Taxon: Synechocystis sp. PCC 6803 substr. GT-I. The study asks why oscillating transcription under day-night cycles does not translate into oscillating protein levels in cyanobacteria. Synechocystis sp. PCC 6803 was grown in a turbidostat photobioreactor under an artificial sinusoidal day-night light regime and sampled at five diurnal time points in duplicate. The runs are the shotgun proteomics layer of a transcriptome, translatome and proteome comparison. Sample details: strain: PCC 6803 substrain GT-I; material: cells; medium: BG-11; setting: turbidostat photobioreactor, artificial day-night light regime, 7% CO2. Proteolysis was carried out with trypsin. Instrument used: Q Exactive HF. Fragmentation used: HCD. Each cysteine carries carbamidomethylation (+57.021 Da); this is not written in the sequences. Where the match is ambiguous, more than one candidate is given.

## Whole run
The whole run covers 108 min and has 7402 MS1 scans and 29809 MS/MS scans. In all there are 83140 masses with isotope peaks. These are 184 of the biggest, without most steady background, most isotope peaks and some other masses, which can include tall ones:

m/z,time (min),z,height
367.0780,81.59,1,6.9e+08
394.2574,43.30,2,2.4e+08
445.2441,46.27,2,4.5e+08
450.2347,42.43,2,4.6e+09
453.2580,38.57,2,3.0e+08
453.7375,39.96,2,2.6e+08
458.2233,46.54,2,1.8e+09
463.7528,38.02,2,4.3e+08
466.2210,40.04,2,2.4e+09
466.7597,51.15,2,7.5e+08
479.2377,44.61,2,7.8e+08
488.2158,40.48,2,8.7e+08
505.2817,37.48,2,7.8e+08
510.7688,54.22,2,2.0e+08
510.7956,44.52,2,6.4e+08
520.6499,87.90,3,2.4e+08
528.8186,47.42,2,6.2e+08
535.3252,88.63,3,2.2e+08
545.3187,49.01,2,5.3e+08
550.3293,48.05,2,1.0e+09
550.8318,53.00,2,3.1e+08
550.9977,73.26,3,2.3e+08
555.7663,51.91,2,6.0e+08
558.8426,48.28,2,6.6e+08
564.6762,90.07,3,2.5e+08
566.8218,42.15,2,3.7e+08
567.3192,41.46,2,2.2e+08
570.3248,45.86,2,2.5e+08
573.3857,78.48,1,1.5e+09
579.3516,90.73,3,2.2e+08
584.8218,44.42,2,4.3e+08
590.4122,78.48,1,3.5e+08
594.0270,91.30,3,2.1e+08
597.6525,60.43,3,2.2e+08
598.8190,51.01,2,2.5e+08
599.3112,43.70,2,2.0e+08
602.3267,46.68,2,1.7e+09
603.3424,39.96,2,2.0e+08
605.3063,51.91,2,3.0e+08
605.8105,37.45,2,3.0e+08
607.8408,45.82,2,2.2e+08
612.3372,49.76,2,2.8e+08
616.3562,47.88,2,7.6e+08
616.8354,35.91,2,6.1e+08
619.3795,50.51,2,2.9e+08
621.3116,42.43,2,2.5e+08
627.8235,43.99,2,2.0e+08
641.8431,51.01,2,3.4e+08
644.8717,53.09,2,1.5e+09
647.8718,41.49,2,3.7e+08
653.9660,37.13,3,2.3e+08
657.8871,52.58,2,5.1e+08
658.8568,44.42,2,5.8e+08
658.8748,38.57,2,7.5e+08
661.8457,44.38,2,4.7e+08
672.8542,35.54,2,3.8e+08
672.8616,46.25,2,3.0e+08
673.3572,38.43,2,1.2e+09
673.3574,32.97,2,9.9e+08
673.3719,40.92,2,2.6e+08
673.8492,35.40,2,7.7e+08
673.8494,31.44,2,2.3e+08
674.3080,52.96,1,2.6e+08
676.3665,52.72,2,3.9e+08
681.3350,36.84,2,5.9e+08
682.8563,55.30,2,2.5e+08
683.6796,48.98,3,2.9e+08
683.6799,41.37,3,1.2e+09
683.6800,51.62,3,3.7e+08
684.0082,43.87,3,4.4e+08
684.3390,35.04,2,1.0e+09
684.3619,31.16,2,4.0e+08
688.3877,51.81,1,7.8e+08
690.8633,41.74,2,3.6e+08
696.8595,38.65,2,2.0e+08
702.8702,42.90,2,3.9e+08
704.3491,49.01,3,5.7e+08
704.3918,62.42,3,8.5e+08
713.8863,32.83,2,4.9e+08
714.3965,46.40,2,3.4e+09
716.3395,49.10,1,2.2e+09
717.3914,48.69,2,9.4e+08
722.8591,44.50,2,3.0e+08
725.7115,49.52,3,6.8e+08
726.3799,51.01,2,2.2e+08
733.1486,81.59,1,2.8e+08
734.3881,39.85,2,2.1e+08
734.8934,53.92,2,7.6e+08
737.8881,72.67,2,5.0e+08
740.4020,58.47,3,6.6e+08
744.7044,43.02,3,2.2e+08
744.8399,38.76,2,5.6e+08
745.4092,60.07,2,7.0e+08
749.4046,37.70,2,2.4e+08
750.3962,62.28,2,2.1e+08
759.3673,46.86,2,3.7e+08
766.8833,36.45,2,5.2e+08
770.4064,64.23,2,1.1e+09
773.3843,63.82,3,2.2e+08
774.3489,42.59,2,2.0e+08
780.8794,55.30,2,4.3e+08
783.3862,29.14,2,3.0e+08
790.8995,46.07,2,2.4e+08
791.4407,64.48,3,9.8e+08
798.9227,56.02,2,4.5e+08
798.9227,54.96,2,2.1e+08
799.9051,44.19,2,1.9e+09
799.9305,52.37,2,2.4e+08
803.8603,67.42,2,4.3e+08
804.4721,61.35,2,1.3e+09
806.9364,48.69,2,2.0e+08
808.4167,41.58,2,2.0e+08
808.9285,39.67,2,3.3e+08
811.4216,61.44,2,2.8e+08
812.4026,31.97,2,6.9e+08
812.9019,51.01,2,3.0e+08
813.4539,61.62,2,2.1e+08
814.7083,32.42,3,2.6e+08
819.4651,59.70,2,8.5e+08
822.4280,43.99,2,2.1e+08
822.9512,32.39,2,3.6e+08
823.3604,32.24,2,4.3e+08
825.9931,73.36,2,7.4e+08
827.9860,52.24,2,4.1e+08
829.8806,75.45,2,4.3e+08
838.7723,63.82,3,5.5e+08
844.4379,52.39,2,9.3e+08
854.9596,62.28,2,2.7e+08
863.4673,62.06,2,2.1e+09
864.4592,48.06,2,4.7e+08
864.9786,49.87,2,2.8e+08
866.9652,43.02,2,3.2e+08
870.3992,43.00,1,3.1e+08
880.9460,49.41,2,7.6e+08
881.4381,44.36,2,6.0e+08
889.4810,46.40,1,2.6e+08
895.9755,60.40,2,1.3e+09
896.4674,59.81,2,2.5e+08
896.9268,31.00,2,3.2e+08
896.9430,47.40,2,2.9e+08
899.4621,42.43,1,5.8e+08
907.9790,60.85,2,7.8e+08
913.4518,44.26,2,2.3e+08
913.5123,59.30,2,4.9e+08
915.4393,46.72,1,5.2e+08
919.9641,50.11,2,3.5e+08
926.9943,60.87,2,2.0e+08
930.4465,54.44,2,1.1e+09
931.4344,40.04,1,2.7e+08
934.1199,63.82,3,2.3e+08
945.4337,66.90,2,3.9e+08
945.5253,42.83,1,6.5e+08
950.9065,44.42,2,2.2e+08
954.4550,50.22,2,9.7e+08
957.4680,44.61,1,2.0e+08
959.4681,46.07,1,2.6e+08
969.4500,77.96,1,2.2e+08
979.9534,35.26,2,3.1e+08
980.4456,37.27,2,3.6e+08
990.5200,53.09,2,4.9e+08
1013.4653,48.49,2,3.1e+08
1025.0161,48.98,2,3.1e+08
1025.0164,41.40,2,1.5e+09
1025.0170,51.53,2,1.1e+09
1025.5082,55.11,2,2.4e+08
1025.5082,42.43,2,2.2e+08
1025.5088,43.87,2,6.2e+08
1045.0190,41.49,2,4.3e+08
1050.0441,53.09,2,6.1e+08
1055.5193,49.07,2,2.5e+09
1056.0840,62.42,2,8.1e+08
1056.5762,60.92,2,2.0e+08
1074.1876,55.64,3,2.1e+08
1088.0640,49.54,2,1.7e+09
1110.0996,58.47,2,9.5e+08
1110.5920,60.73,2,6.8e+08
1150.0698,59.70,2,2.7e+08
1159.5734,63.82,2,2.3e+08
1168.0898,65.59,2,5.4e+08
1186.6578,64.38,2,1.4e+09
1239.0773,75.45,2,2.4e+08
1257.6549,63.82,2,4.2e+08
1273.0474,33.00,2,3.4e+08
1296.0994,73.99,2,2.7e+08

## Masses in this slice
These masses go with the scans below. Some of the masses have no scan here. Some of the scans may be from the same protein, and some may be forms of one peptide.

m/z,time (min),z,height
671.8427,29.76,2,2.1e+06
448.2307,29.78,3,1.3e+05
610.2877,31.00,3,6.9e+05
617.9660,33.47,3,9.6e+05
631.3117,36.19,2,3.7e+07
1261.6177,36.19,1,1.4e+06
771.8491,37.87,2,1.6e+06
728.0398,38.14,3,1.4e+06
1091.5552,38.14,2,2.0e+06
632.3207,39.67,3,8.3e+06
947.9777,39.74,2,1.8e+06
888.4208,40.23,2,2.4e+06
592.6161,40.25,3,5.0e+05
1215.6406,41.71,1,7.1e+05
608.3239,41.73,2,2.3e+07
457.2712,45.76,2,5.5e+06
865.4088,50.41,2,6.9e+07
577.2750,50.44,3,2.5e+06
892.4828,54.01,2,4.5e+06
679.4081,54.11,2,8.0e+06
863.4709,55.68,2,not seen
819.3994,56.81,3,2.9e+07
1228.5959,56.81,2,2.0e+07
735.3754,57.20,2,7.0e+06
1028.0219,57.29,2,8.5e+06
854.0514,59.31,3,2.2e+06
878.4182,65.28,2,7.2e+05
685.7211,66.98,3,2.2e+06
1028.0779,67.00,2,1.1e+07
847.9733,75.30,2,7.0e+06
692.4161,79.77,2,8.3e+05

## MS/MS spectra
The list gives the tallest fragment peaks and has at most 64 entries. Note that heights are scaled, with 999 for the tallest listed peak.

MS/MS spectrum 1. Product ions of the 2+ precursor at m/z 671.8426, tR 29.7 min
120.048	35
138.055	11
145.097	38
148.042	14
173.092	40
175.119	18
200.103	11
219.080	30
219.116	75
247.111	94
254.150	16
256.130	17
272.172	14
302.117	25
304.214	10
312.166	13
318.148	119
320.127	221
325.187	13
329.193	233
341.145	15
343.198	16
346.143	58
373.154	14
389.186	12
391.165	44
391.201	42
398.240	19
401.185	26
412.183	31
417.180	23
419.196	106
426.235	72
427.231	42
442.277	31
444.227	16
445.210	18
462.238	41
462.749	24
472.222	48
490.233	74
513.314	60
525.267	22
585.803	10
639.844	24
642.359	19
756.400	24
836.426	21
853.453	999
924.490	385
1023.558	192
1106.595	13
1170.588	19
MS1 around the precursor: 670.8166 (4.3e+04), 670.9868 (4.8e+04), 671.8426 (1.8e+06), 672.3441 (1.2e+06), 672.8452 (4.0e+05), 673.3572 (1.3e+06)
Annotation: 175.12 -> y1 | 329.19 -> y3 | 442.28 -> y4 | 513.31 -> y5 | 642.36 -> y6 | 756.40 -> y7 | 853.45 -> y8 | 427.23 -> y8++ | 924.49 -> y9 | 462.75 -> y9++ | 1023.56 -> y10 | 1170.59 -> y11 | 585.80 -> y11++ | 173.09 -> b2 | 320.13 -> b3 | 419.20 -> b4 | 490.23 -> b5 | 312.17 -> y3-NH3 | 836.43 -> y8-NH3 | 1106.60 -> y11-CH4SO | 256.13 -> b3-CH4SO | 302.12 -> b3-H2O | 401.19 -> b4-H2O | 426.24 -> b5-CH4SO | 472.22 -> b5-H2O | 145.10 -> a2 | 391.20 -> a4 | 462.24 -> a5 | 639.84 -> precursor-CH4SO++ | 219.08 -> AM(+15.99) internal | 219.12 -> M(+15.99)V-CO internal | 247.11 -> M(+15.99)V internal | 318.15 -> AM(+15.99)V internal | 341.15 -> PNE internal | 389.19 -> AM(+15.99)VA internal | 412.18 -> APNE internal | 525.27 -> PNEAL internal
Putative IDs:
* TAM(+15.99)VAPNEALPGR - high

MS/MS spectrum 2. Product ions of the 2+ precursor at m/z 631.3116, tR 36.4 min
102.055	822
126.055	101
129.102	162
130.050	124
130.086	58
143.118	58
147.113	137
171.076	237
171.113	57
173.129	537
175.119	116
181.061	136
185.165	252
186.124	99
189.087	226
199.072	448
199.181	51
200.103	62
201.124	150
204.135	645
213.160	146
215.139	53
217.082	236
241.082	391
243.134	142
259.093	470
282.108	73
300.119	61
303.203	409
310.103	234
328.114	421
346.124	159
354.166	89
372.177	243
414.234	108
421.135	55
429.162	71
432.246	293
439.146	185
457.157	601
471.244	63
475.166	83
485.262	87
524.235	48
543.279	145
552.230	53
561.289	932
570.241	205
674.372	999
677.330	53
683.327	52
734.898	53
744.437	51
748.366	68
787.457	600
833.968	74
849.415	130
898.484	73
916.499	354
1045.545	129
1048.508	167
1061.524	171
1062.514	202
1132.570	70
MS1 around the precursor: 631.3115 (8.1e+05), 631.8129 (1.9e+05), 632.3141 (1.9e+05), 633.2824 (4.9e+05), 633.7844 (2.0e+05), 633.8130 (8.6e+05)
Annotation: 147.11 -> y1 | 204.14 -> y2 | 303.20 -> y3 | 432.25 -> y4 | 561.29 -> y5 | 674.37 -> y6 | 787.46 -> y7 | 916.50 -> y8 | 1045.55 -> y9 | 1132.57 -> y10 | 217.08 -> b2 | 346.12 -> b3 | 475.17 -> b4 | 129.10 -> y1-H2O | 130.09 -> y1-NH3 | 186.12 -> y2-H2O | 414.23 -> y4-H2O | 543.28 -> y5-H2O | 898.48 -> y8-H2O | 199.07 -> b2-H2O | 328.11 -> b3-H2O | 457.16 -> b4-H2O | 570.24 -> b5-H2O | 683.33 -> b6-H2O | 102.06 -> a1 | 189.09 -> a2 | 215.14 -> EL-CO internal | 241.08 -> EE-H2O internal | 243.13 -> EL internal | 259.09 -> EE internal | 354.17 -> EEL-H2O internal | 372.18 -> EEL internal | 471.24 -> IEEV internal | 485.26 -> EELI internal
Putative IDs:
* ESEELIEEVGK - high
Likely co-fragmented peptide: LVAQTAMELER/2 at m/z 630.83, with 175.12 -> y1 | 213.16 -> b2 | 677.33 -> y5 | 748.37 -> y6 | 849.42 -> y7 | 1048.51 -> y9

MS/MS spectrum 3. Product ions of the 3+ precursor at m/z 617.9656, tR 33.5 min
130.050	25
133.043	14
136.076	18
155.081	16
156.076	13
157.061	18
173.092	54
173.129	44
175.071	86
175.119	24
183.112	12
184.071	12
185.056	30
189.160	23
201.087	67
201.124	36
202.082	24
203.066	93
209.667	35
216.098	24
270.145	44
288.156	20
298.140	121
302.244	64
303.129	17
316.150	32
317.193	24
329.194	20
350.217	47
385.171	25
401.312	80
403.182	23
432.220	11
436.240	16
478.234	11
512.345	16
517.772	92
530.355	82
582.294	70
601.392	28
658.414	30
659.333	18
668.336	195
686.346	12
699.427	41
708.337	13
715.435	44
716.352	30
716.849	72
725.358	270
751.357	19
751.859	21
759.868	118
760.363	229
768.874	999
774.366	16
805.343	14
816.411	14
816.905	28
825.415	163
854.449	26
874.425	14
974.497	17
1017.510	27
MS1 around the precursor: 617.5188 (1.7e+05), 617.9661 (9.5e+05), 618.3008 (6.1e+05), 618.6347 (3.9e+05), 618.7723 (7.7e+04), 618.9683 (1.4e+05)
Annotation: 175.12 -> y1 | 329.19 -> y3 | 699.43 -> y6 | 350.22 -> y6++ | 436.24 -> y8++ | 517.77 -> y9++ | 582.29 -> y10++ | 668.34 -> y12++ | 725.36 -> y13++ | 768.87 -> y14++ | 825.42 -> y15++ | 203.07 -> b2 | 316.15 -> b3 | 403.18 -> b4 | 854.45 -> y8-NH3 | 1017.51 -> y9-NH3 | 659.33 -> y12-H2O++ | 716.35 -> y13-H2O++ | 716.85 -> y13-NH3++ | 759.87 -> y14-H2O++ | 760.36 -> y14-NH3++ | 816.41 -> y15-H2O++ | 816.91 -> y15-NH3++ | 185.06 -> b2-H2O | 298.14 -> b3-H2O | 385.17 -> b4-H2O | 175.07 -> a2 | 288.16 -> a3 | 155.08 -> GP internal | 173.09 -> TA internal | 173.13 -> SI-CO internal | 183.11 -> SI-H2O internal | 184.07 -> SN-H2O internal | 201.09 -> AE internal | 201.12 -> SI internal | 202.08 -> SN internal | 216.10 -> NT internal | 303.13 -> SNT internal | 136.08 -> imm. Y
Putative IDs:
* DSISNTAEYGDLTRGPR - high

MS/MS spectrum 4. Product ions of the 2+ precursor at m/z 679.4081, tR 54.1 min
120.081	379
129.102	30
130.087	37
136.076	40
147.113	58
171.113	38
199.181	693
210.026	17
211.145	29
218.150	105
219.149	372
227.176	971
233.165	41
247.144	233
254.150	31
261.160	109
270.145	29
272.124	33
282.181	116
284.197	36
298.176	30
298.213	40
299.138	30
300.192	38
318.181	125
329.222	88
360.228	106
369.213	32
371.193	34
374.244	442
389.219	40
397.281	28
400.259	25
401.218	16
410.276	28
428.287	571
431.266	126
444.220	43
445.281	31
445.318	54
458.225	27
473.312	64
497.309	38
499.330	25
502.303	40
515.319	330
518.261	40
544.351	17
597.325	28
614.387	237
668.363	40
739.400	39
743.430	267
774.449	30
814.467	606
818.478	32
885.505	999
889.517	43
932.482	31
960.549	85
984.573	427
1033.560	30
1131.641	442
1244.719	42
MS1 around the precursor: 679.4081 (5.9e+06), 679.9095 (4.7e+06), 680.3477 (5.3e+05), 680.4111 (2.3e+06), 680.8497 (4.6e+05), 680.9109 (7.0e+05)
Annotation: 147.11 -> y1 | 218.15 -> y2 | 428.29 -> y4 | 515.32 -> y5 | 614.39 -> y6 | 743.43 -> y7 | 814.47 -> y8 | 885.51 -> y9 | 984.57 -> y10 | 1131.64 -> y11 | 1244.72 -> y12 | 227.18 -> b2 | 374.24 -> b3 | 473.31 -> b4 | 544.35 -> b5 | 129.10 -> y1-H2O | 130.09 -> y1-NH3 | 410.28 -> y4-H2O | 497.31 -> y5-H2O | 199.18 -> a2 | 445.32 -> a4 | 171.11 -> VA internal | 211.15 -> PL internal | 219.15 -> FV-CO internal | 233.17 -> LF-CO internal | 247.14 -> FV internal | 261.16 -> LF internal | 272.12 -> AAE internal | 282.18 -> PLA internal | 298.18 -> SPL internal | 318.18 -> FVA internal | 360.23 -> LFV internal | 369.21 -> SPLA internal | 371.19 -> VAAE internal | 389.22 -> FVAA internal | 431.27 -> LFVA internal | 120.08 -> imm. F
Putative IDs:
* ILFVAAEVSPLAK - high
Likely co-fragmented peptide: VSLVAAFSPQLVK/2 at m/z 679.91, with 300.19 -> b3 | 818.48 -> y7 | 889.52 -> y8 | 960.55 -> y9

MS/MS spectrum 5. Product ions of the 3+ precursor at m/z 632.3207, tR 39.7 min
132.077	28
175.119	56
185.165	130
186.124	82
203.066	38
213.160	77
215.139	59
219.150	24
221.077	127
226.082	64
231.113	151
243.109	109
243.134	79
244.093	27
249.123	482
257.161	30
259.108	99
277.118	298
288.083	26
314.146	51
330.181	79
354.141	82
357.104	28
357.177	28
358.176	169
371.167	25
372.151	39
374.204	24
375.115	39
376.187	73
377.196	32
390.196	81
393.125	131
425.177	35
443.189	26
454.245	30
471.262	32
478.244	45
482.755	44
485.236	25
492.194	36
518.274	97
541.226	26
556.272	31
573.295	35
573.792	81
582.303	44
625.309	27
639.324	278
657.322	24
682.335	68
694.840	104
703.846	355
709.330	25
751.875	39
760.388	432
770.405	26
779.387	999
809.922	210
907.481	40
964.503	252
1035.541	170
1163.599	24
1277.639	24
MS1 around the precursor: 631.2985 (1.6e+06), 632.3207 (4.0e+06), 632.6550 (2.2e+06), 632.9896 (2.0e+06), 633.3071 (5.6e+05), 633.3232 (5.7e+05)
Annotation: 175.12 -> y1 | 377.20 -> y3 | 478.24 -> y4 | 625.31 -> y5 | 682.34 -> y6 | 779.39 -> y7 | 390.20 -> y7++ | 907.48 -> y8 | 454.25 -> y8++ | 964.50 -> y9 | 482.76 -> y9++ | 1035.54 -> y10 | 518.27 -> y10++ | 1163.60 -> y11 | 582.30 -> y11++ | 1277.64 -> y12 | 639.32 -> y12++ | 703.85 -> y13++ | 760.39 -> y14++ | 809.92 -> y15++ | 277.12 -> b2 | 376.19 -> b3 | 231.11 -> y4-NH3++ | 573.30 -> y11-H2O++ | 573.79 -> y11-NH3++ | 694.84 -> y13-H2O++ | 751.88 -> y14-NH3++ | 259.11 -> b2-H2O | 358.18 -> b3-H2O | 471.26 -> b4-H2O | 249.12 -> a2 | 185.17 -> VL-CO internal | 186.12 -> GK internal | 213.16 -> VL internal | 215.14 -> LE-CO internal | 226.08 -> EN-H2O internal | 243.11 -> NQ internal | 243.13 -> LE internal | 244.09 -> EN internal | 257.16 -> AGK internal | 314.15 -> NQA internal | 354.14 -> ENQ-H2O internal | 357.18 -> LEN internal | 371.17 -> NQAG internal | 372.15 -> ENQ internal | 443.19 -> ENQA internal | 485.24 -> LENQ internal
Putative IDs:
* EFVLENQAGKPGFTAMR - high

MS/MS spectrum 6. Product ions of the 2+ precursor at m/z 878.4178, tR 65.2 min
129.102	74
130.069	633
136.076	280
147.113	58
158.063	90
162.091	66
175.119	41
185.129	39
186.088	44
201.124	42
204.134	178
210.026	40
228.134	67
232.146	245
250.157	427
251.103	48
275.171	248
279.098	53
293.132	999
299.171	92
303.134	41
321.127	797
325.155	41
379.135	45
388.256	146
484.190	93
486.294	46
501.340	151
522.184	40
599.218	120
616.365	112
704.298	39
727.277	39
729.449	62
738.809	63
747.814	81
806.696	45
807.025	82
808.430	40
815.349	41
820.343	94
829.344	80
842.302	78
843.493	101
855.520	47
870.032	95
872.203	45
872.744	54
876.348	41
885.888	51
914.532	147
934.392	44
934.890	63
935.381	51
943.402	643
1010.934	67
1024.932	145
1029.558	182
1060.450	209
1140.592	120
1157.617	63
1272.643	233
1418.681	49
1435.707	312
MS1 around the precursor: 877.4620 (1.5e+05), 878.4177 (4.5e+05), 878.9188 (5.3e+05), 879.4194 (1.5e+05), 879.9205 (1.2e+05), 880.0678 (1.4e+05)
Annotation: 147.11 -> y1 | 204.13 -> y2 | 275.17 -> y3 | 388.26 -> y4 | 501.34 -> y5 | 616.37 -> y6 | 729.45 -> y7 | 843.49 -> y8 | 914.53 -> y9 | 1029.56 -> y10 | 1157.62 -> y11 | 1272.64 -> y12 | 1435.71 -> y13 | 158.06 -> b1 | 321.13 -> b2 | 484.19 -> b3 | 599.22 -> b4 | 727.28 -> b5 | 842.30 -> b6 | 129.10 -> y1-H2O | 1140.59 -> y11-NH3 | 1418.68 -> y13-NH3 | 130.07 -> a1 | 293.13 -> a2 | 185.13 -> LA internal | 186.09 -> AN internal | 228.13 -> NL internal | 251.10 -> YD-CO internal | 279.10 -> YD internal | 299.17 -> ANL internal | 522.18 -> YDQD internal | 136.08 -> imm. Y
Putative IDs:
* (+26.02)-MYYDQDANLDLLAGK - fairly high

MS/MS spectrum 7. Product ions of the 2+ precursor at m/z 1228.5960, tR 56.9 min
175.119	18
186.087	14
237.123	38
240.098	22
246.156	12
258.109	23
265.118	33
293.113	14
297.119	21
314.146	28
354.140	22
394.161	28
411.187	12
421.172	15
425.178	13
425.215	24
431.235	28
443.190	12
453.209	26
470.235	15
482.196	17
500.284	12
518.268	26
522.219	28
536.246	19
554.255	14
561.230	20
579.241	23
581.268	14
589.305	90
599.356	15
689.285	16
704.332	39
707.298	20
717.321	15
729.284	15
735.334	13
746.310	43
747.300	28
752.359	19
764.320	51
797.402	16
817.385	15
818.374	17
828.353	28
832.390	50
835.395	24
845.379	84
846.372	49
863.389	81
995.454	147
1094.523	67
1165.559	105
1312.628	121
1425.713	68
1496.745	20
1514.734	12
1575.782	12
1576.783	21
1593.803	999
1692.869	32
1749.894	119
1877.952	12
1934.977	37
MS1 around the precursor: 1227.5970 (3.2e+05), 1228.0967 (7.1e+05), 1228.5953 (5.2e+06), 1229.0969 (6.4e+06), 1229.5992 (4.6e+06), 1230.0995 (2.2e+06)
Annotation: 175.12 -> y1 | 246.16 -> y2 | 431.24 -> y4 | 518.27 -> y5 | 589.31 -> y6 | 704.33 -> y7 | 832.39 -> y8 | 995.45 -> y9 | 1094.52 -> y10 | 1165.56 -> y11 | 1312.63 -> y12 | 1425.71 -> y13 | 1496.75 -> y14 | 1593.80 -> y15 | 797.40 -> y15++ | 1692.87 -> y16 | 1749.89 -> y17 | 1877.95 -> y18 | 1934.98 -> y19 | 265.12 -> b2 | 394.16 -> b3 | 522.22 -> b4 | 579.24 -> b5 | 707.30 -> b6 | 764.32 -> b7 | 863.39 -> b8 | 1575.78 -> y15-H2O | 1576.78 -> y15-NH3 | 561.23 -> b5-H2O | 689.29 -> b6-H2O | 746.31 -> b7-H2O | 747.30 -> b7-NH3 | 845.38 -> b8-H2O | 237.12 -> a2 | 835.40 -> a8 | 186.09 -> QG internal | 240.10 -> EQ-H2O internal | 258.11 -> EQ internal | 293.11 -> YE internal | 314.15 -> QGQ internal | 421.17 -> YEQ internal | 443.19 -> EQGQ internal | 500.28 -> PALFA internal | 599.36 -> PALFAV internal
Putative IDs:
* TYEQGQGVPALFAVYQDASGQAR - high

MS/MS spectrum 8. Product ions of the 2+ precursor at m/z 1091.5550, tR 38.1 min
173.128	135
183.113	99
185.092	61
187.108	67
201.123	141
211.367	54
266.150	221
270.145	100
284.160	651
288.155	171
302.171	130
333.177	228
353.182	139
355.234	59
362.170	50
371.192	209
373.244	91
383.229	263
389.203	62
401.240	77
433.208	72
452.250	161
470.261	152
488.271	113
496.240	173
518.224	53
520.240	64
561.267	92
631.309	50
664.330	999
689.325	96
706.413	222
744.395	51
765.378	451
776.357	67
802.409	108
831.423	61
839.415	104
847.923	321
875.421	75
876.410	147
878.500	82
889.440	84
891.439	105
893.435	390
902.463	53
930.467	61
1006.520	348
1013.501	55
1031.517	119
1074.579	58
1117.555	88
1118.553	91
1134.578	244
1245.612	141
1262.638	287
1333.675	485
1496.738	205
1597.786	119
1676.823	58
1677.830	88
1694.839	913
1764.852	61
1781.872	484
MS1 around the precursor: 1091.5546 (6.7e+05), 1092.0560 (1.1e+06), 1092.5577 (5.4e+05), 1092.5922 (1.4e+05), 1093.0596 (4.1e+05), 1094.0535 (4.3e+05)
Annotation: 333.18 -> y3 | 496.24 -> y4 | 664.33 -> y6 | 765.38 -> y7 | 893.44 -> y8 | 1006.52 -> y9 | 1134.58 -> y10 | 1262.64 -> y11 | 1333.68 -> y12 | 1496.74 -> y13 | 1597.79 -> y14 | 1694.84 -> y15 | 847.92 -> y15++ | 1781.87 -> y16 | 891.44 -> y16++ | 201.12 -> b2 | 302.17 -> b3 | 401.24 -> b4 | 488.27 -> b5 | 875.42 -> y8-H2O | 876.41 -> y8-NH3 | 1117.56 -> y10-NH3 | 1245.61 -> y11-NH3 | 1676.82 -> y15-H2O | 839.42 -> y15-NH3++ | 1764.85 -> y16-NH3 | 183.11 -> b2-H2O | 284.16 -> b3-H2O | 383.23 -> b4-H2O | 470.26 -> b5-H2O | 831.42 -> b8-H2O | 902.46 -> b9-H2O | 173.13 -> a2 | 373.24 -> a4 | 185.09 -> SP internal | 187.11 -> VS internal | 270.15 -> TPA internal | 288.16 -> TVS internal | 362.17 -> PTY internal | 389.20 -> TTVS internal | 433.21 -> PTYA internal | 518.22 -> PAYGE internal | 561.27 -> PTYAQ internal | 689.33 -> PTYAQQ internal | 1118.55 -> y10-NH3 M+1 | 1677.83 -> y15-H2O M+1
Putative IDs:
* VTTVSPTYAQQIQTPAYGEK - high

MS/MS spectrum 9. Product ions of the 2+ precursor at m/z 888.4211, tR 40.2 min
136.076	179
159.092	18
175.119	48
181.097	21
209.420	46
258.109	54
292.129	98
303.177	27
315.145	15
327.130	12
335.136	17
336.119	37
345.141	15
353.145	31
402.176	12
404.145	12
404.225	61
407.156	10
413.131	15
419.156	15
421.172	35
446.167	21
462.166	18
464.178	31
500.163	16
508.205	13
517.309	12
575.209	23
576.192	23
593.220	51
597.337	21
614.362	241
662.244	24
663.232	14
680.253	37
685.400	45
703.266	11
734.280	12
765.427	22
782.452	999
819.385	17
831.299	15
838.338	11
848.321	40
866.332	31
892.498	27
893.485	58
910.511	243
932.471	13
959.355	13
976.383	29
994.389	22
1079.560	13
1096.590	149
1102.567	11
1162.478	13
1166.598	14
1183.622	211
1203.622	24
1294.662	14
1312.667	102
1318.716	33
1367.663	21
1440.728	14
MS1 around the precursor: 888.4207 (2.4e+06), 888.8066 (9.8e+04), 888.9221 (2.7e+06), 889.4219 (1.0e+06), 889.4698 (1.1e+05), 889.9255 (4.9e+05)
Annotation: 175.12 -> y1 | 303.18 -> y2 | 404.23 -> y3 | 517.31 -> y4 | 614.36 -> y5 | 685.40 -> y6 | 782.45 -> y7 | 910.51 -> y8 | 1096.59 -> y9 | 1183.62 -> y10 | 1312.67 -> y11 | 1440.73 -> y12 | 336.12 -> b3 | 464.18 -> b4 | 593.22 -> b5 | 680.25 -> b6 | 866.33 -> b7 | 994.39 -> b8 | 1162.48 -> b10 | 597.34 -> y5-NH3 | 765.43 -> y7-NH3 | 892.50 -> y8-H2O | 893.49 -> y8-NH3 | 1079.56 -> y9-NH3 | 1166.60 -> y10-NH3 | 1294.66 -> y11-H2O | 446.17 -> b4-H2O | 575.21 -> b5-H2O | 576.19 -> b5-NH3 | 662.24 -> b6-H2O | 663.23 -> b6-NH3 | 848.32 -> b7-H2O | 976.38 -> b8-H2O | 838.34 -> a7 | 258.11 -> QE internal | 292.13 -> YQ internal | 315.15 -> WQ internal | 327.13 -> QES-H2O internal | 345.14 -> QES internal | 402.18 -> SWQ internal | 407.16 -> DYQ internal | 421.17 -> YQE internal | 508.21 -> YQES internal | 136.08 -> imm. Y | 159.09 -> imm. W
Putative IDs:
* GDYQESWQPAPLTQR - high

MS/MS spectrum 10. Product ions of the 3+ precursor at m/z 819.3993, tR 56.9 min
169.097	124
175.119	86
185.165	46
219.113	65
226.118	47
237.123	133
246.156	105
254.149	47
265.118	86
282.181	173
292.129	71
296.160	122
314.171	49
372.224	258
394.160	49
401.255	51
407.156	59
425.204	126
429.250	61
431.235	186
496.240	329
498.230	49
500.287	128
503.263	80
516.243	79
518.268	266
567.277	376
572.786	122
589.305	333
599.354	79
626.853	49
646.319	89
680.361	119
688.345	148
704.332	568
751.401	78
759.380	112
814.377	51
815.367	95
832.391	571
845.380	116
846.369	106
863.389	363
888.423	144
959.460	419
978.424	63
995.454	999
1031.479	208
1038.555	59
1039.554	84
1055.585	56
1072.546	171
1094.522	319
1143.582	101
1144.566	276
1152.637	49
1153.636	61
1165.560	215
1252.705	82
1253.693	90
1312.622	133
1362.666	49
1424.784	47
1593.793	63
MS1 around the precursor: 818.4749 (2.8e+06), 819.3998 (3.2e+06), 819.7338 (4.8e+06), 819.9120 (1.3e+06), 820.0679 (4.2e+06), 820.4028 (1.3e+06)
Same neutral mass as scan 7, in a different charge state and at about the same time. Shared peaks include scan 7's y6, y7, y8, y9, y10, y11, y12 and y15.
Annotation: 175.12 -> y1 | 246.16 -> y2 | 431.24 -> y4 | 518.27 -> y5 | 589.31 -> y6 | 704.33 -> y7 | 832.39 -> y8 | 995.45 -> y9 | 498.23 -> y9++ | 1094.52 -> y10 | 1165.56 -> y11 | 1312.62 -> y12 | 1593.79 -> y15 | 688.35 -> y20+++ | 265.12 -> b2 | 394.16 -> b3 | 863.39 -> b8 | 1031.48 -> b10 | 1144.57 -> b11 | 1362.67 -> b13 | 814.38 -> y8-H2O | 815.37 -> y8-NH3 | 978.42 -> y9-NH3 | 845.38 -> b8-H2O | 846.37 -> b8-NH3 | 237.12 -> a2 | 169.10 -> PA internal | 219.11 -> FA internal | 254.15 -> GVP internal | 282.18 -> PAL internal | 292.13 -> YQ internal | 407.16 -> YQD internal | 429.25 -> PALF internal | 500.29 -> PALFA internal | 599.35 -> PALFAV internal
Putative IDs:
* TYEQGQGVPALFAVYQDASGQAR - high

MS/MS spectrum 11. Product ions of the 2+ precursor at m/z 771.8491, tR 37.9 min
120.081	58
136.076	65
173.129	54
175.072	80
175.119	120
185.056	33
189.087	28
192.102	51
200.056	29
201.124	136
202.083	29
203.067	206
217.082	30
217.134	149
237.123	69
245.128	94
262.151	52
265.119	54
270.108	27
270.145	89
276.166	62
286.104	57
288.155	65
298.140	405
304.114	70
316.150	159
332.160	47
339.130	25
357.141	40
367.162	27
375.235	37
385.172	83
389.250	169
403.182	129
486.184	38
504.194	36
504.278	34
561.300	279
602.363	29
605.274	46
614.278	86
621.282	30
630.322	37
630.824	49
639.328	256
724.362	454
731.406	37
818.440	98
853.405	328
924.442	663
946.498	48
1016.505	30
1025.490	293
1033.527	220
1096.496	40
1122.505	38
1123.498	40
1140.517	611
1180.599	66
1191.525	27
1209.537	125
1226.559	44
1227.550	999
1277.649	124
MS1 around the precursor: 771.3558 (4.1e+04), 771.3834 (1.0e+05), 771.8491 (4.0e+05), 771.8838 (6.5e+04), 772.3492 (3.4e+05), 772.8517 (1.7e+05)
Relative to scan 3, the neutral mass is about 309.19 Da lighter. Recurring here: scan 3's b2, b3, b4 and y1. Shifted by that mass, divided by the ion's charge: that scan's y14++ to 614.28 (y11++ here).
Annotation: 175.12 -> y1 | 276.17 -> y2 | 389.25 -> y3 | 504.28 -> y4 | 561.30 -> y5 | 724.36 -> y6 | 853.41 -> y7 | 924.44 -> y8 | 1025.49 -> y9 | 1140.52 -> y10 | 1227.55 -> y11 | 614.28 -> y11++ | 203.07 -> b2 | 316.15 -> b3 | 403.18 -> b4 | 1122.51 -> y10-H2O | 1123.50 -> y10-NH3 | 1209.54 -> y11-H2O | 605.27 -> y11-H2O++ | 185.06 -> b2-H2O | 298.14 -> b3-H2O | 385.17 -> b4-H2O | 175.07 -> a2 | 288.16 -> a3 | 173.13 -> SI-CO internal | 189.09 -> N(+0.98)T-CO internal | 201.12 -> SI internal | 217.08 -> N(+0.98)T internal | 286.10 -> SN(+0.98)T-H2O internal | 304.11 -> SN(+0.98)T internal | 136.08 -> imm. Y
Putative IDs:
* DSISN(+0.98)TAEYGDLTR - high

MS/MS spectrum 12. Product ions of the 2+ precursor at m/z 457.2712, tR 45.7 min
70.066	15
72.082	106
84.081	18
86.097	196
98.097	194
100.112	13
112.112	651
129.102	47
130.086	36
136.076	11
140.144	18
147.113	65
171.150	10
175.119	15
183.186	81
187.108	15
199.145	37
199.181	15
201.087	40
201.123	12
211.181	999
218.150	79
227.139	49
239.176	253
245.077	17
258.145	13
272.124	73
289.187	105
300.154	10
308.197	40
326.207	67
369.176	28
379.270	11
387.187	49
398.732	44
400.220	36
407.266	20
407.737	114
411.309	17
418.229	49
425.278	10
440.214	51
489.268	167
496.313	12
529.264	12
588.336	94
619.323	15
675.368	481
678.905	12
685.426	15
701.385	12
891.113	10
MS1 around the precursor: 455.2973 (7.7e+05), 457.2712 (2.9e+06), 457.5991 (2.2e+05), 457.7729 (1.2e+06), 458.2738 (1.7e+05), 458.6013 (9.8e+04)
Annotation: 147.11 -> y1 | 218.15 -> y2 | 289.19 -> y3 | 418.23 -> y4 | 489.27 -> y5 | 588.34 -> y6 | 675.37 -> y7 | 239.18 -> b2 | 326.21 -> b3 | 425.28 -> b4 | 496.31 -> b5 | 129.10 -> y1-H2O | 130.09 -> y1-NH3 | 201.12 -> y2-NH3 | 400.22 -> y4-H2O | 308.20 -> b3-H2O | 407.27 -> b4-H2O | 98.10 -> a1 | 211.18 -> a2 | 187.11 -> SV internal | 201.09 -> AE internal | 258.15 -> SVA internal | 272.12 -> AEA internal | 300.15 -> VAE internal | 387.19 -> SVAE internal | 72.08 -> imm. V | 84.08 -> imm. K-NH3 | 86.10 -> imm. L/I
Putative IDs:
* (+26.02)-VLSVAEAAK - medium

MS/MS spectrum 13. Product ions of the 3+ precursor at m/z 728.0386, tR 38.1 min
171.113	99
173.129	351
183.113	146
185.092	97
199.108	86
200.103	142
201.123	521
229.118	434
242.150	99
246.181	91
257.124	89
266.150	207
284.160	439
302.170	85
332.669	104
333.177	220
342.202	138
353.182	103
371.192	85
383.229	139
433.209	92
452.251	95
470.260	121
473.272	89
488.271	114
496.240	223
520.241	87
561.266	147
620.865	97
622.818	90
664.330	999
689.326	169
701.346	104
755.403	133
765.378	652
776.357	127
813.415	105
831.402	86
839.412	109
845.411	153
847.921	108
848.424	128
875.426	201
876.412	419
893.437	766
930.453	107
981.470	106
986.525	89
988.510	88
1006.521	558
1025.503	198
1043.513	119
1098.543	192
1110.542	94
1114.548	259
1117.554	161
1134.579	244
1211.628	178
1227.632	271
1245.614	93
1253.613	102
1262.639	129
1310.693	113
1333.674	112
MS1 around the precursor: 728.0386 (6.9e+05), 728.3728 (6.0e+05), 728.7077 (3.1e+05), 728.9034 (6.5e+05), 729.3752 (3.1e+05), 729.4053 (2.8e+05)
The same neutral mass as scan 8, in a different charge state and at about the same time. Shared peaks include scan 8's y6, y7, y8, y9, y10, y11, y12 and y15++.
Annotation: 333.18 -> y3 | 496.24 -> y4 | 664.33 -> y6 | 332.67 -> y6++ | 765.38 -> y7 | 893.44 -> y8 | 1006.52 -> y9 | 1134.58 -> y10 | 1262.64 -> y11 | 1333.67 -> y12 | 847.92 -> y15++ | 201.12 -> b2 | 302.17 -> b3 | 488.27 -> b5 | 875.43 -> y8-H2O | 876.41 -> y8-NH3 | 988.51 -> y9-H2O | 1117.55 -> y10-NH3 | 1245.61 -> y11-NH3 | 622.82 -> y11-H2O++ | 839.41 -> y15-NH3++ | 183.11 -> b2-H2O | 284.16 -> b3-H2O | 383.23 -> b4-H2O | 470.26 -> b5-H2O | 173.13 -> a2 | 171.11 -> PT-CO internal | 185.09 -> SP internal | 199.11 -> PT internal | 200.10 -> AQ internal | 242.15 -> QI internal | 257.12 -> QQ internal | 433.21 -> PTYA internal | 561.27 -> PTYAQ internal | 689.33 -> PTYAQQ internal | 848.42 -> y15++ M+1
Putative IDs:
* VTTVSPTYAQQIQTPAYGEK - high

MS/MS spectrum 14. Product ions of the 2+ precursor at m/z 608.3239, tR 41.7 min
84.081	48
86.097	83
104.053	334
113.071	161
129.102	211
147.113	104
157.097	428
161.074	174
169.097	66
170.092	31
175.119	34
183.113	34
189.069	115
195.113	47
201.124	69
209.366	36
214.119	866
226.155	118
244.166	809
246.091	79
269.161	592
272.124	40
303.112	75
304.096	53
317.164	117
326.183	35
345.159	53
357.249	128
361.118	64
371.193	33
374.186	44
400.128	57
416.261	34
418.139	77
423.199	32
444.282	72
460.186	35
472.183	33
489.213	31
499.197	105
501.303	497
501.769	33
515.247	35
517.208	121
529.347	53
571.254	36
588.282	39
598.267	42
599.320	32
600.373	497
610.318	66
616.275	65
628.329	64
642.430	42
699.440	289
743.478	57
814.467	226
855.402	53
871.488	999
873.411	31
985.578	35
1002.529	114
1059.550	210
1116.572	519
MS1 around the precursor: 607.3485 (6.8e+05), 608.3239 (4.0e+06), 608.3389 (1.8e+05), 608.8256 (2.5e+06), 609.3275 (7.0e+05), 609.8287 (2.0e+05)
Annotation: 147.11 -> y1 | 244.17 -> y2 | 357.25 -> y3 | 444.28 -> y4 | 501.30 -> y5 | 600.37 -> y6 | 699.44 -> y7 | 814.47 -> y8 | 871.49 -> y9 | 1002.53 -> y10 | 501.77 -> y10++ | 1059.55 -> y11 | 1116.57 -> y12 | 157.10 -> b2 | 214.12 -> b3 | 345.16 -> b4 | 517.21 -> b6 | 616.28 -> b7 | 226.16 -> y2-H2O | 499.20 -> b6-H2O | 598.27 -> b7-H2O | 129.10 -> a2 | 317.16 -> a4 | 489.21 -> a6 | 588.28 -> a7 | 599.32 -> precursor-H2O++ | 161.07 -> GM-CO internal | 183.11 -> SL-H2O internal | 189.07 -> GM internal | 201.12 -> SL internal | 246.09 -> GGM internal | 272.12 -> GDV internal | 303.11 -> GGMG internal | 304.10 -> MGD internal | 361.12 -> GMGD internal | 371.19 -> GDVV internal | 84.08 -> imm. K-NH3 | 86.10 -> imm. L/I | 104.05 -> imm. M
Putative IDs:
* VGGMGDVVGSLPK - high

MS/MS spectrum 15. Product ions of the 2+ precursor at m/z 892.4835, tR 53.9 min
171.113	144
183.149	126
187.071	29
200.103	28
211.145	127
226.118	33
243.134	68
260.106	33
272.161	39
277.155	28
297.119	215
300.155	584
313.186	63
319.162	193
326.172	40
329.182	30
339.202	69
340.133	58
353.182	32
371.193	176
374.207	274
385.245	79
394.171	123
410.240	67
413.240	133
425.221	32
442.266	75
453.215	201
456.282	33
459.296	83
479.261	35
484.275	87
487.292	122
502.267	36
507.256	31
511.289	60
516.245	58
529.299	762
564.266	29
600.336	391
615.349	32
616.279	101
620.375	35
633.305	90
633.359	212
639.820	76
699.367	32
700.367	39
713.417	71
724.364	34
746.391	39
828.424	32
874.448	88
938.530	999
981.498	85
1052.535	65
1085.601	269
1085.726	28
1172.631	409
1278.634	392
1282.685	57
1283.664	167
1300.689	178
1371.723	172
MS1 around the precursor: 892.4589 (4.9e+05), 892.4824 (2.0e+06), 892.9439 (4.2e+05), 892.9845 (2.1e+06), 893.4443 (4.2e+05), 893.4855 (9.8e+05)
Annotation: 319.16 -> y3 | 529.30 -> y5 | 600.34 -> y6 | 713.42 -> y7 | 938.53 -> y9 | 1085.60 -> y10 | 1172.63 -> y11 | 1300.69 -> y12 | 1371.72 -> y13 | 171.11 -> b2 | 300.16 -> b3 | 413.24 -> b4 | 484.28 -> b5 | 699.37 -> b7 | 511.29 -> y5-H2O | 1282.69 -> y12-H2O | 1283.66 -> y12-NH3 | 828.42 -> b8-H2O | 272.16 -> a3 | 385.25 -> a4 | 456.28 -> a5 | 183.15 -> PI-CO internal | 187.07 -> GE internal | 200.10 -> AQ internal | 211.15 -> PI internal | 226.12 -> PQ internal | 243.13 -> EL internal | 313.19 -> LAQ internal | 339.20 -> PQI internal | 371.19 -> GELA internal | 410.24 -> PQIA internal | 620.38 -> PQIAPI internal
Putative IDs:
* LGELAQSFPQIAPIGDK - high

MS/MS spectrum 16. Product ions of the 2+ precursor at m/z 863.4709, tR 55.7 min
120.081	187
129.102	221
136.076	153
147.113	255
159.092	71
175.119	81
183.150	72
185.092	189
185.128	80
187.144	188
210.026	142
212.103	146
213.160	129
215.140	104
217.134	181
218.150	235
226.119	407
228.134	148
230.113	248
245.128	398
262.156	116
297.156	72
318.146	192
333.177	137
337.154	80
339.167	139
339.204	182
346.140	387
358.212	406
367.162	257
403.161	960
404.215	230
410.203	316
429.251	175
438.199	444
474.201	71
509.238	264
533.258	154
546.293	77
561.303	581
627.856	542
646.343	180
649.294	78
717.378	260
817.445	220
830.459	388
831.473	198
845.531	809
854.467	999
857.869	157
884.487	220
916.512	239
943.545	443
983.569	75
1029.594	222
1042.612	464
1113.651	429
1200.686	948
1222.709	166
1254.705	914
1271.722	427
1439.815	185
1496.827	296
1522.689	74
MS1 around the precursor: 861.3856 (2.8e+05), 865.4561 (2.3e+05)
Annotation: 147.11 -> y1 | 333.18 -> y3 | 404.22 -> y4 | 533.26 -> y5 | 646.34 -> y6 | 717.38 -> y7 | 830.46 -> y8 | 943.55 -> y9 | 1042.61 -> y10 | 1113.65 -> y11 | 1200.69 -> y12 | 1271.72 -> y13 | 1439.82 -> y15 | 1496.83 -> y16 | 230.11 -> b2 | 129.10 -> y1-H2O | 1254.71 -> y13-NH3 | 627.86 -> y13-NH3++ | 212.10 -> b2-H2O | 367.16 -> b4-NH3 | 438.20 -> b5-NH3 | 509.24 -> b6-NH3 | 854.47 -> precursor-H2O++ | 185.13 -> LA internal | 213.16 -> VI internal | 226.12 -> GPA internal | 297.16 -> GPAA internal
Putative IDs:
* QTGPAASAVILALEAGEK - high

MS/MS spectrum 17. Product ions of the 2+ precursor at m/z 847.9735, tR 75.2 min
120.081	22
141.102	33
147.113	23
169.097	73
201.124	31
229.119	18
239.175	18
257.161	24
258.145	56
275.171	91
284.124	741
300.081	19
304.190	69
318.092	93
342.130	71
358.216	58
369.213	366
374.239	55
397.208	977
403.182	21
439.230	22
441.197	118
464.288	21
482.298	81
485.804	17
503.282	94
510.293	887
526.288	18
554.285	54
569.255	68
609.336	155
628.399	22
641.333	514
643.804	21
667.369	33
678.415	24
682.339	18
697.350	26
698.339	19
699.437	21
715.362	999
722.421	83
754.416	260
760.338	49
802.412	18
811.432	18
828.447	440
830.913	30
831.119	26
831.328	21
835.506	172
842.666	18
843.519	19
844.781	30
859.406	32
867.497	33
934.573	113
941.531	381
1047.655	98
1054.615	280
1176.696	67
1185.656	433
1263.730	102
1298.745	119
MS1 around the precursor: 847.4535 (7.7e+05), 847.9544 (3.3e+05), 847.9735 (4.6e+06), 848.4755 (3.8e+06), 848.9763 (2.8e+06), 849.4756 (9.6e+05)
Annotation: 147.11 -> y1 | 275.17 -> y2 | 374.24 -> y3 | 503.28 -> y4 | 715.36 -> y6 | 828.45 -> y7 | 941.53 -> y8 | 1054.62 -> y9 | 1185.66 -> y10 | 1298.75 -> y11 | 169.10 -> b2 | 284.12 -> b3 | 397.21 -> b4 | 510.29 -> b5 | 641.33 -> b6 | 754.42 -> b7 | 867.50 -> b8 | 257.16 -> y2-H2O | 258.15 -> y2-NH3 | 697.35 -> y6-H2O | 698.34 -> y6-NH3 | 141.10 -> a2 | 369.21 -> a4 | 482.30 -> a5 | 201.12 -> DL-CO internal | 229.12 -> DL internal | 342.13 -> PDE internal | 358.22 -> LIM internal | 441.20 -> PDEV internal | 569.26 -> PDEVQ internal
Putative IDs:
* (+26.02)-AADLIMILLPDEVQK - fairly high

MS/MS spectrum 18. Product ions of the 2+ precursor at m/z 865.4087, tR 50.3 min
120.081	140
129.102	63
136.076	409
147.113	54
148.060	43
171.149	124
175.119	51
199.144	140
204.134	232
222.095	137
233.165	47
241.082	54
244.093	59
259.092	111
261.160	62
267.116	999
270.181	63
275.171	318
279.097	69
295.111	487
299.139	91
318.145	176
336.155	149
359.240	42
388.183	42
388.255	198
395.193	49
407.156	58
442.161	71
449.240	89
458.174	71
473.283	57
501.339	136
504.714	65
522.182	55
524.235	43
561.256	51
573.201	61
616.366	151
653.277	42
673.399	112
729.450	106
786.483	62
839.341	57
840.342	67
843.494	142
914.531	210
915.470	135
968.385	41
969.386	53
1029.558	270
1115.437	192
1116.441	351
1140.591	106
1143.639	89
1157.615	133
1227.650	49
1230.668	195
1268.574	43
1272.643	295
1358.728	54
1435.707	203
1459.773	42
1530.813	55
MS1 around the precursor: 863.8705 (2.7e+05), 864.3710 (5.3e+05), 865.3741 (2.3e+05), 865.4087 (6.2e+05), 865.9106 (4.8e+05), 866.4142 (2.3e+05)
Against scan 6, the neutral mass is about 26.02 Da lighter. Recurring here: that scan's y6, y7, y8, y9, y10, y11, y12 and y13. Shifted by that mass: that scan's b2 to 295.11, b3 to 458.17, b4 to 573.20.
Annotation: 147.11 -> y1 | 204.13 -> y2 | 275.17 -> y3 | 388.26 -> y4 | 501.34 -> y5 | 616.37 -> y6 | 729.45 -> y7 | 843.49 -> y8 | 914.53 -> y9 | 1029.56 -> y10 | 1157.62 -> y11 | 1272.64 -> y12 | 1435.71 -> y13 | 295.11 -> b2 | 458.17 -> b3 | 573.20 -> b4 | 129.10 -> y1-H2O | 1140.59 -> y11-NH3 | 267.12 -> a2 | 244.09 -> DQ internal | 279.10 -> YD internal | 407.16 -> YDQ internal | 442.16 -> YYD internal | 522.18 -> YDQD internal | 136.08 -> imm. Y
Putative IDs:
* MYYDQDANLDLLAGK - high
Likely co-fragmented peptide: VVATQSLDELSINAIR/2 at m/z 864.98, with 175.12 -> y1 | 199.14 -> b2 | 270.18 -> b3 | 359.24 -> y3 | 473.28 -> y4 | 673.40 -> y6 | 786.48 -> y7 | 1143.64 -> y10 | 1230.67 -> y11 | 1358.73 -> y12 | 1459.77 -> y13 | 1530.81 -> y14

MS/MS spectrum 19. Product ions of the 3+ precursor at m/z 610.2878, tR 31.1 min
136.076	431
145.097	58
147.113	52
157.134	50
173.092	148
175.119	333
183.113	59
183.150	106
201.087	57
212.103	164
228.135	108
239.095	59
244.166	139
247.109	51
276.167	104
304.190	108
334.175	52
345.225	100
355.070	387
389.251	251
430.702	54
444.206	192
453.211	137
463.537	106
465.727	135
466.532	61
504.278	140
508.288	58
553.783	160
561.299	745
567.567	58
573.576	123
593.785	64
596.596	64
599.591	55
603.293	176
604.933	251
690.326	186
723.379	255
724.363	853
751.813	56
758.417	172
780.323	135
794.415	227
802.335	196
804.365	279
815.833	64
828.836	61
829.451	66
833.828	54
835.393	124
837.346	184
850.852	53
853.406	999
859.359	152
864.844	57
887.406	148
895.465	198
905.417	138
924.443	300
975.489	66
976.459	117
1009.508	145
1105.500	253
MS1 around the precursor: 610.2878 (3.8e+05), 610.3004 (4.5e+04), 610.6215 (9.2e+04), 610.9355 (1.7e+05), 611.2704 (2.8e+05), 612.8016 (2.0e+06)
Against scan 11, the neutral mass is about 286.16 Da heavier. Shared peaks include that scan's y1, y2, y3, y4, y5, y6, y7 and y8.
Annotation: 175.12 -> y1 | 276.17 -> y2 | 389.25 -> y3 | 504.28 -> y4 | 561.30 -> y5 | 724.36 -> y6 | 853.41 -> y7 | 924.44 -> y8 | 603.29 -> b5 | 690.33 -> b6 | 804.37 -> b7 | 905.42 -> b8 | 453.21 -> b8++ | 976.46 -> b9 | 1105.50 -> b10 | 835.39 -> y7-H2O | 887.41 -> b8-H2O | 444.21 -> b8-H2O++ | 145.10 -> TA-CO internal | 173.09 -> TA internal | 201.09 -> AE internal | 136.08 -> imm. Y
Putative IDs:
* MRDSISNTAEYGDLTR - high

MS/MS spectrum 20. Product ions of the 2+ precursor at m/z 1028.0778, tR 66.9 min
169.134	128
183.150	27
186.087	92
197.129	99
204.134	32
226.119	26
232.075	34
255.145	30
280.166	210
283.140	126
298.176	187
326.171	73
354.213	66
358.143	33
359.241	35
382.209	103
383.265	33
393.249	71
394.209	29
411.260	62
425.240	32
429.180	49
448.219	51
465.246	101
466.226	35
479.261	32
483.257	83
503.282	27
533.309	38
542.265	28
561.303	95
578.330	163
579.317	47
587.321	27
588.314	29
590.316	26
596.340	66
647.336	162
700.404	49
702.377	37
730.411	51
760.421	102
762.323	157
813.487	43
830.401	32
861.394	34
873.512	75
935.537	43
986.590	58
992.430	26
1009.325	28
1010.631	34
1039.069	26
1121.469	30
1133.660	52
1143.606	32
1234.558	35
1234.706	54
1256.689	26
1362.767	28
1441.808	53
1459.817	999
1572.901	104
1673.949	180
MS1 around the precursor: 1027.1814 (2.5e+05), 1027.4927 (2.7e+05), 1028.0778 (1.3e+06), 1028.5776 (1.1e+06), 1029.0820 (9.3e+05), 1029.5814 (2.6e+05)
Annotation: 204.13 -> y2 | 503.28 -> y5 | 590.32 -> y6 | 647.34 -> y7 | 760.42 -> y8 | 873.51 -> y9 | 986.59 -> y10 | 1133.66 -> y11 | 1234.71 -> y12 | 1362.77 -> y13 | 1459.82 -> y14 | 730.41 -> y14++ | 1572.90 -> y15 | 1673.95 -> y16 | 935.54 -> y18++ | 186.09 -> b2 | 283.14 -> b3 | 382.21 -> b4 | 483.26 -> b5 | 596.34 -> b6 | 1441.81 -> y14-H2O | 465.25 -> b5-H2O | 466.23 -> b5-NH3 | 578.33 -> b6-H2O | 579.32 -> b6-NH3 | 255.15 -> a3 | 354.21 -> a4 | 169.13 -> PV-CO internal | 197.13 -> PV internal | 226.12 -> PQ internal | 280.17 -> PVT-H2O internal | 298.18 -> PVT internal | 411.26 -> PVTL internal | 587.32 -> PQTFL internal | 700.40 -> PQTFLL internal
Putative IDs:
* ANPVTLPQTFLLLGSGELGK - high

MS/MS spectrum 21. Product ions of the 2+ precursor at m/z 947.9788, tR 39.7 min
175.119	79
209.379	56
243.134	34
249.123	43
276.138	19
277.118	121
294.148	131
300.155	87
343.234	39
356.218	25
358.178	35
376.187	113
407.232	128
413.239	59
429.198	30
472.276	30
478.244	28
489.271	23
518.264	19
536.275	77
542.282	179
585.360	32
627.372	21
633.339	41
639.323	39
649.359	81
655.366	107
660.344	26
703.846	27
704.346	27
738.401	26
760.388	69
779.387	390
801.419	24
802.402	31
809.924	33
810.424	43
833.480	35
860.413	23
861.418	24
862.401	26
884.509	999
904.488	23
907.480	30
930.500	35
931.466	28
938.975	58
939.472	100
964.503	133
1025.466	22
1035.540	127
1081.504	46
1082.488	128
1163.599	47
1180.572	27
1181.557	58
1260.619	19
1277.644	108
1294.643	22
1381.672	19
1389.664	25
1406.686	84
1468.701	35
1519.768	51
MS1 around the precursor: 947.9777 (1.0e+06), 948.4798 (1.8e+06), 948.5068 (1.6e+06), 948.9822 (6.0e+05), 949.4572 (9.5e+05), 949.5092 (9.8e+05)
Same neutral mass as scan 5, at another charge and at about the same time. Shared peaks include that scan's y9, y10, y11, y12, y12++, y13++, y14++ and y15++.
Annotation: 175.12 -> y1 | 478.24 -> y4 | 779.39 -> y7 | 907.48 -> y8 | 964.50 -> y9 | 1035.54 -> y10 | 1163.60 -> y11 | 1277.64 -> y12 | 639.32 -> y12++ | 1406.69 -> y13 | 703.85 -> y13++ | 1519.77 -> y14 | 760.39 -> y14++ | 809.92 -> y15++ | 277.12 -> b2 | 376.19 -> b3 | 489.27 -> b4 | 860.41 -> b7 | 1260.62 -> y12-NH3 | 1389.66 -> y13-NH3 | 358.18 -> b3-H2O | 249.12 -> a2 | 938.98 -> precursor-H2O++ | 939.47 -> precursor-NH3++ | 704.35 -> y13++ M+1 | 810.42 -> y15++ M+1 | 861.42 -> b7 M+1
Putative IDs:
* EFVLENQAGKPGFTAMR - high

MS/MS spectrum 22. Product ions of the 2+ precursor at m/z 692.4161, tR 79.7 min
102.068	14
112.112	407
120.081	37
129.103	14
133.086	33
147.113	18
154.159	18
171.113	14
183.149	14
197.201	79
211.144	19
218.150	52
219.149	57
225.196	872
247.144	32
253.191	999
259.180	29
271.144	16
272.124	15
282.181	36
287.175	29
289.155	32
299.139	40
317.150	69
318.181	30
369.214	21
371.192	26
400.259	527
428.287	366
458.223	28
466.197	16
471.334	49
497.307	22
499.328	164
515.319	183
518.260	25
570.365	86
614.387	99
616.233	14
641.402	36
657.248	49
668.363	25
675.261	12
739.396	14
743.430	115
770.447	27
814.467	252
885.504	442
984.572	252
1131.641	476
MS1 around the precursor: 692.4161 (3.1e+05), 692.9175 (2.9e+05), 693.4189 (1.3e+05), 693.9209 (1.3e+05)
Compared with scan 4, this peptide measures about 26.02 Da heavier. Shared peaks include that scan's y4, y5, y6, y7, y8, y9, y10 and y11. Shifted by that mass: scan 4's b2 to 253.19, b3 to 400.26, b4 to 499.33, b5 to 570.37.
Annotation: 147.11 -> y1 | 218.15 -> y2 | 428.29 -> y4 | 515.32 -> y5 | 614.39 -> y6 | 743.43 -> y7 | 814.47 -> y8 | 885.50 -> y9 | 984.57 -> y10 | 1131.64 -> y11 | 253.19 -> b2 | 400.26 -> b3 | 499.33 -> b4 | 570.37 -> b5 | 641.40 -> b6 | 770.45 -> b7 | 129.10 -> y1-H2O | 497.31 -> y5-H2O | 112.11 -> a1 | 225.20 -> a2 | 471.33 -> a4 | 171.11 -> VA internal | 183.15 -> PL-CO internal | 211.14 -> PL internal | 219.15 -> FV-CO internal | 247.14 -> FV internal | 272.12 -> AAE internal | 282.18 -> PLA internal | 318.18 -> FVA internal | 369.21 -> SPLA internal | 371.19 -> VAAE internal | 120.08 -> imm. F
Putative IDs:
* (+26.02)-ILFVAAEVSPLAK - fairly high

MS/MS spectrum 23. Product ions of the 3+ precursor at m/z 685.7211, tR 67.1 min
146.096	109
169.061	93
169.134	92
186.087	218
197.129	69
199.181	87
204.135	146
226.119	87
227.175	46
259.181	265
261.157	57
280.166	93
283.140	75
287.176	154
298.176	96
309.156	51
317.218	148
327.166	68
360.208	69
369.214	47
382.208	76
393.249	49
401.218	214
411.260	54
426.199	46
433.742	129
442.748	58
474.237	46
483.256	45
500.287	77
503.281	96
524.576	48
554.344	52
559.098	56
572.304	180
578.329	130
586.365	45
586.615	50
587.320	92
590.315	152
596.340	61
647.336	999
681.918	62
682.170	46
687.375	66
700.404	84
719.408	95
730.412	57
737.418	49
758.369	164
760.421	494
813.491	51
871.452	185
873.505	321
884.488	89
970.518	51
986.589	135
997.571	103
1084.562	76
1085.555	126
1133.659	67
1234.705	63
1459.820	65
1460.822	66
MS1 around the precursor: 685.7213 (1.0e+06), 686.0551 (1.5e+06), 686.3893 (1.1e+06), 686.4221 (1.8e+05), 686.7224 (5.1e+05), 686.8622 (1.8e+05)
The same neutral mass as scan 20, at another charge and at about the same time. Shared peaks include that scan's y7, y8, y9, y10, y11, y12, y14 and y14++.
Annotation: 204.14 -> y2 | 317.22 -> y3 | 503.28 -> y5 | 590.32 -> y6 | 647.34 -> y7 | 760.42 -> y8 | 873.51 -> y9 | 986.59 -> y10 | 1133.66 -> y11 | 1234.71 -> y12 | 1459.82 -> y14 | 730.41 -> y14++ | 186.09 -> b2 | 283.14 -> b3 | 382.21 -> b4 | 483.26 -> b5 | 596.34 -> b6 | 572.30 -> y6-H2O | 169.06 -> b2-NH3 | 578.33 -> b6-H2O | 169.13 -> PV-CO internal | 197.13 -> PV internal | 199.18 -> LL-CO internal | 226.12 -> PQ internal | 227.18 -> LL internal | 280.17 -> PVT-H2O internal | 298.18 -> PVT internal | 309.16 -> PQT-H2O internal | 327.17 -> PQT internal | 411.26 -> PVTL internal | 474.24 -> PQTF internal | 587.32 -> PQTFL internal | 700.40 -> PQTFLL internal | 1460.82 -> y14 M+1
Putative IDs:
* ANPVTLPQTFLLLGSGELGK - high

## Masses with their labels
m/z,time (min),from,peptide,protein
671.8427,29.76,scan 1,TAM(+15.99)VAPNEALPGR,msrA1
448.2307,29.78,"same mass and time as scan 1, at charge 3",TAM(+15.99)VAPNEALPGR,msrA1
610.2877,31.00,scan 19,MRDSISNTAEYGDLTR,ilvC
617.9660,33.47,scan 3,DSISNTAEYGDLTRGPR,ilvC
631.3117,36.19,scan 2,ESEELIEEVGK,ilvC
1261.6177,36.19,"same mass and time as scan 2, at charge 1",ESEELIEEVGK,ilvC
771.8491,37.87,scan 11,DSISN(+0.98)TAEYGDLTR,ilvC
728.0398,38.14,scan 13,VTTVSPTYAQQIQTPAYGEK,glgA1
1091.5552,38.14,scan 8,VTTVSPTYAQQIQTPAYGEK,glgA1
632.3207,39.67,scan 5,EFVLENQAGKPGFTAMR,ilvC
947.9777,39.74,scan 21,EFVLENQAGKPGFTAMR,ilvC
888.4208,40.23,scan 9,GDYQESWQPAPLTQR,purT
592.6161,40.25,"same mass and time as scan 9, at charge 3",GDYQESWQPAPLTQR,purT
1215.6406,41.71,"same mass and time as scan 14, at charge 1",VGGMGDVVGSLPK,glgA1
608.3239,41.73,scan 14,VGGMGDVVGSLPK,glgA1
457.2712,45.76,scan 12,(+26.02)-VLSVAEAAK (uncertain),"ilvC, if the peptide is right"
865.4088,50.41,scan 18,MYYDQDANLDLLAGK,ilvC
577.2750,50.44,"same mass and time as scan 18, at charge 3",MYYDQDANLDLLAGK,ilvC
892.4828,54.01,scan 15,LGELAQSFPQIAPIGDK,Sll1628 protein (P73719)
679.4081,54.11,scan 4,ILFVAAEVSPLAK,glgA1
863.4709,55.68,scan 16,QTGPAASAVILALEAGEK,purT
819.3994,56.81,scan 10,TYEQGQGVPALFAVYQDASGQAR,ilvC
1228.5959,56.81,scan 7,TYEQGQGVPALFAVYQDASGQAR,ilvC
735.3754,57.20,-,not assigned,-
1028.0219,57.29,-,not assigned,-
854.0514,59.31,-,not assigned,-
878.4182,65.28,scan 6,(+26.02)-MYYDQDANLDLLAGK,ilvC
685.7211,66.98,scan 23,ANPVTLPQTFLLLGSGELGK,purT
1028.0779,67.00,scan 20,ANPVTLPQTFLLLGSGELGK,purT
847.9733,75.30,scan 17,(+26.02)-AADLIMILLPDEVQK,ilvC
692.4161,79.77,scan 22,(+26.02)-ILFVAAEVSPLAK,glgA1

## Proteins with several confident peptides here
- Scans 2, 3, 5, 6, 7, 10, 11, 17, 18, 19 and 21: 8 peptides of Ketol-acid reductoisomerase (NADP(+)) (ilvC, P29107). These scans cover residues 4-18, 73-87, 140-162, 247-265, 290-306 and 309-319 of its 331 residues. Scan 12 may belong here too.
- Scans 4, 8, 13, 14 and 22: 3 peptides of Glycogen synthase 1 (glgA1, P74521). These scans cover residues 3-28 and 190-209 of its 477 residues.
- Scans 9, 16, 20 and 23: 3 peptides of Formate-dependent phosphoribosylglycinamide formyltransferase (purT, Q55336). These scans cover residues 2-21, 225-239 and 314-331 of its 391 residues.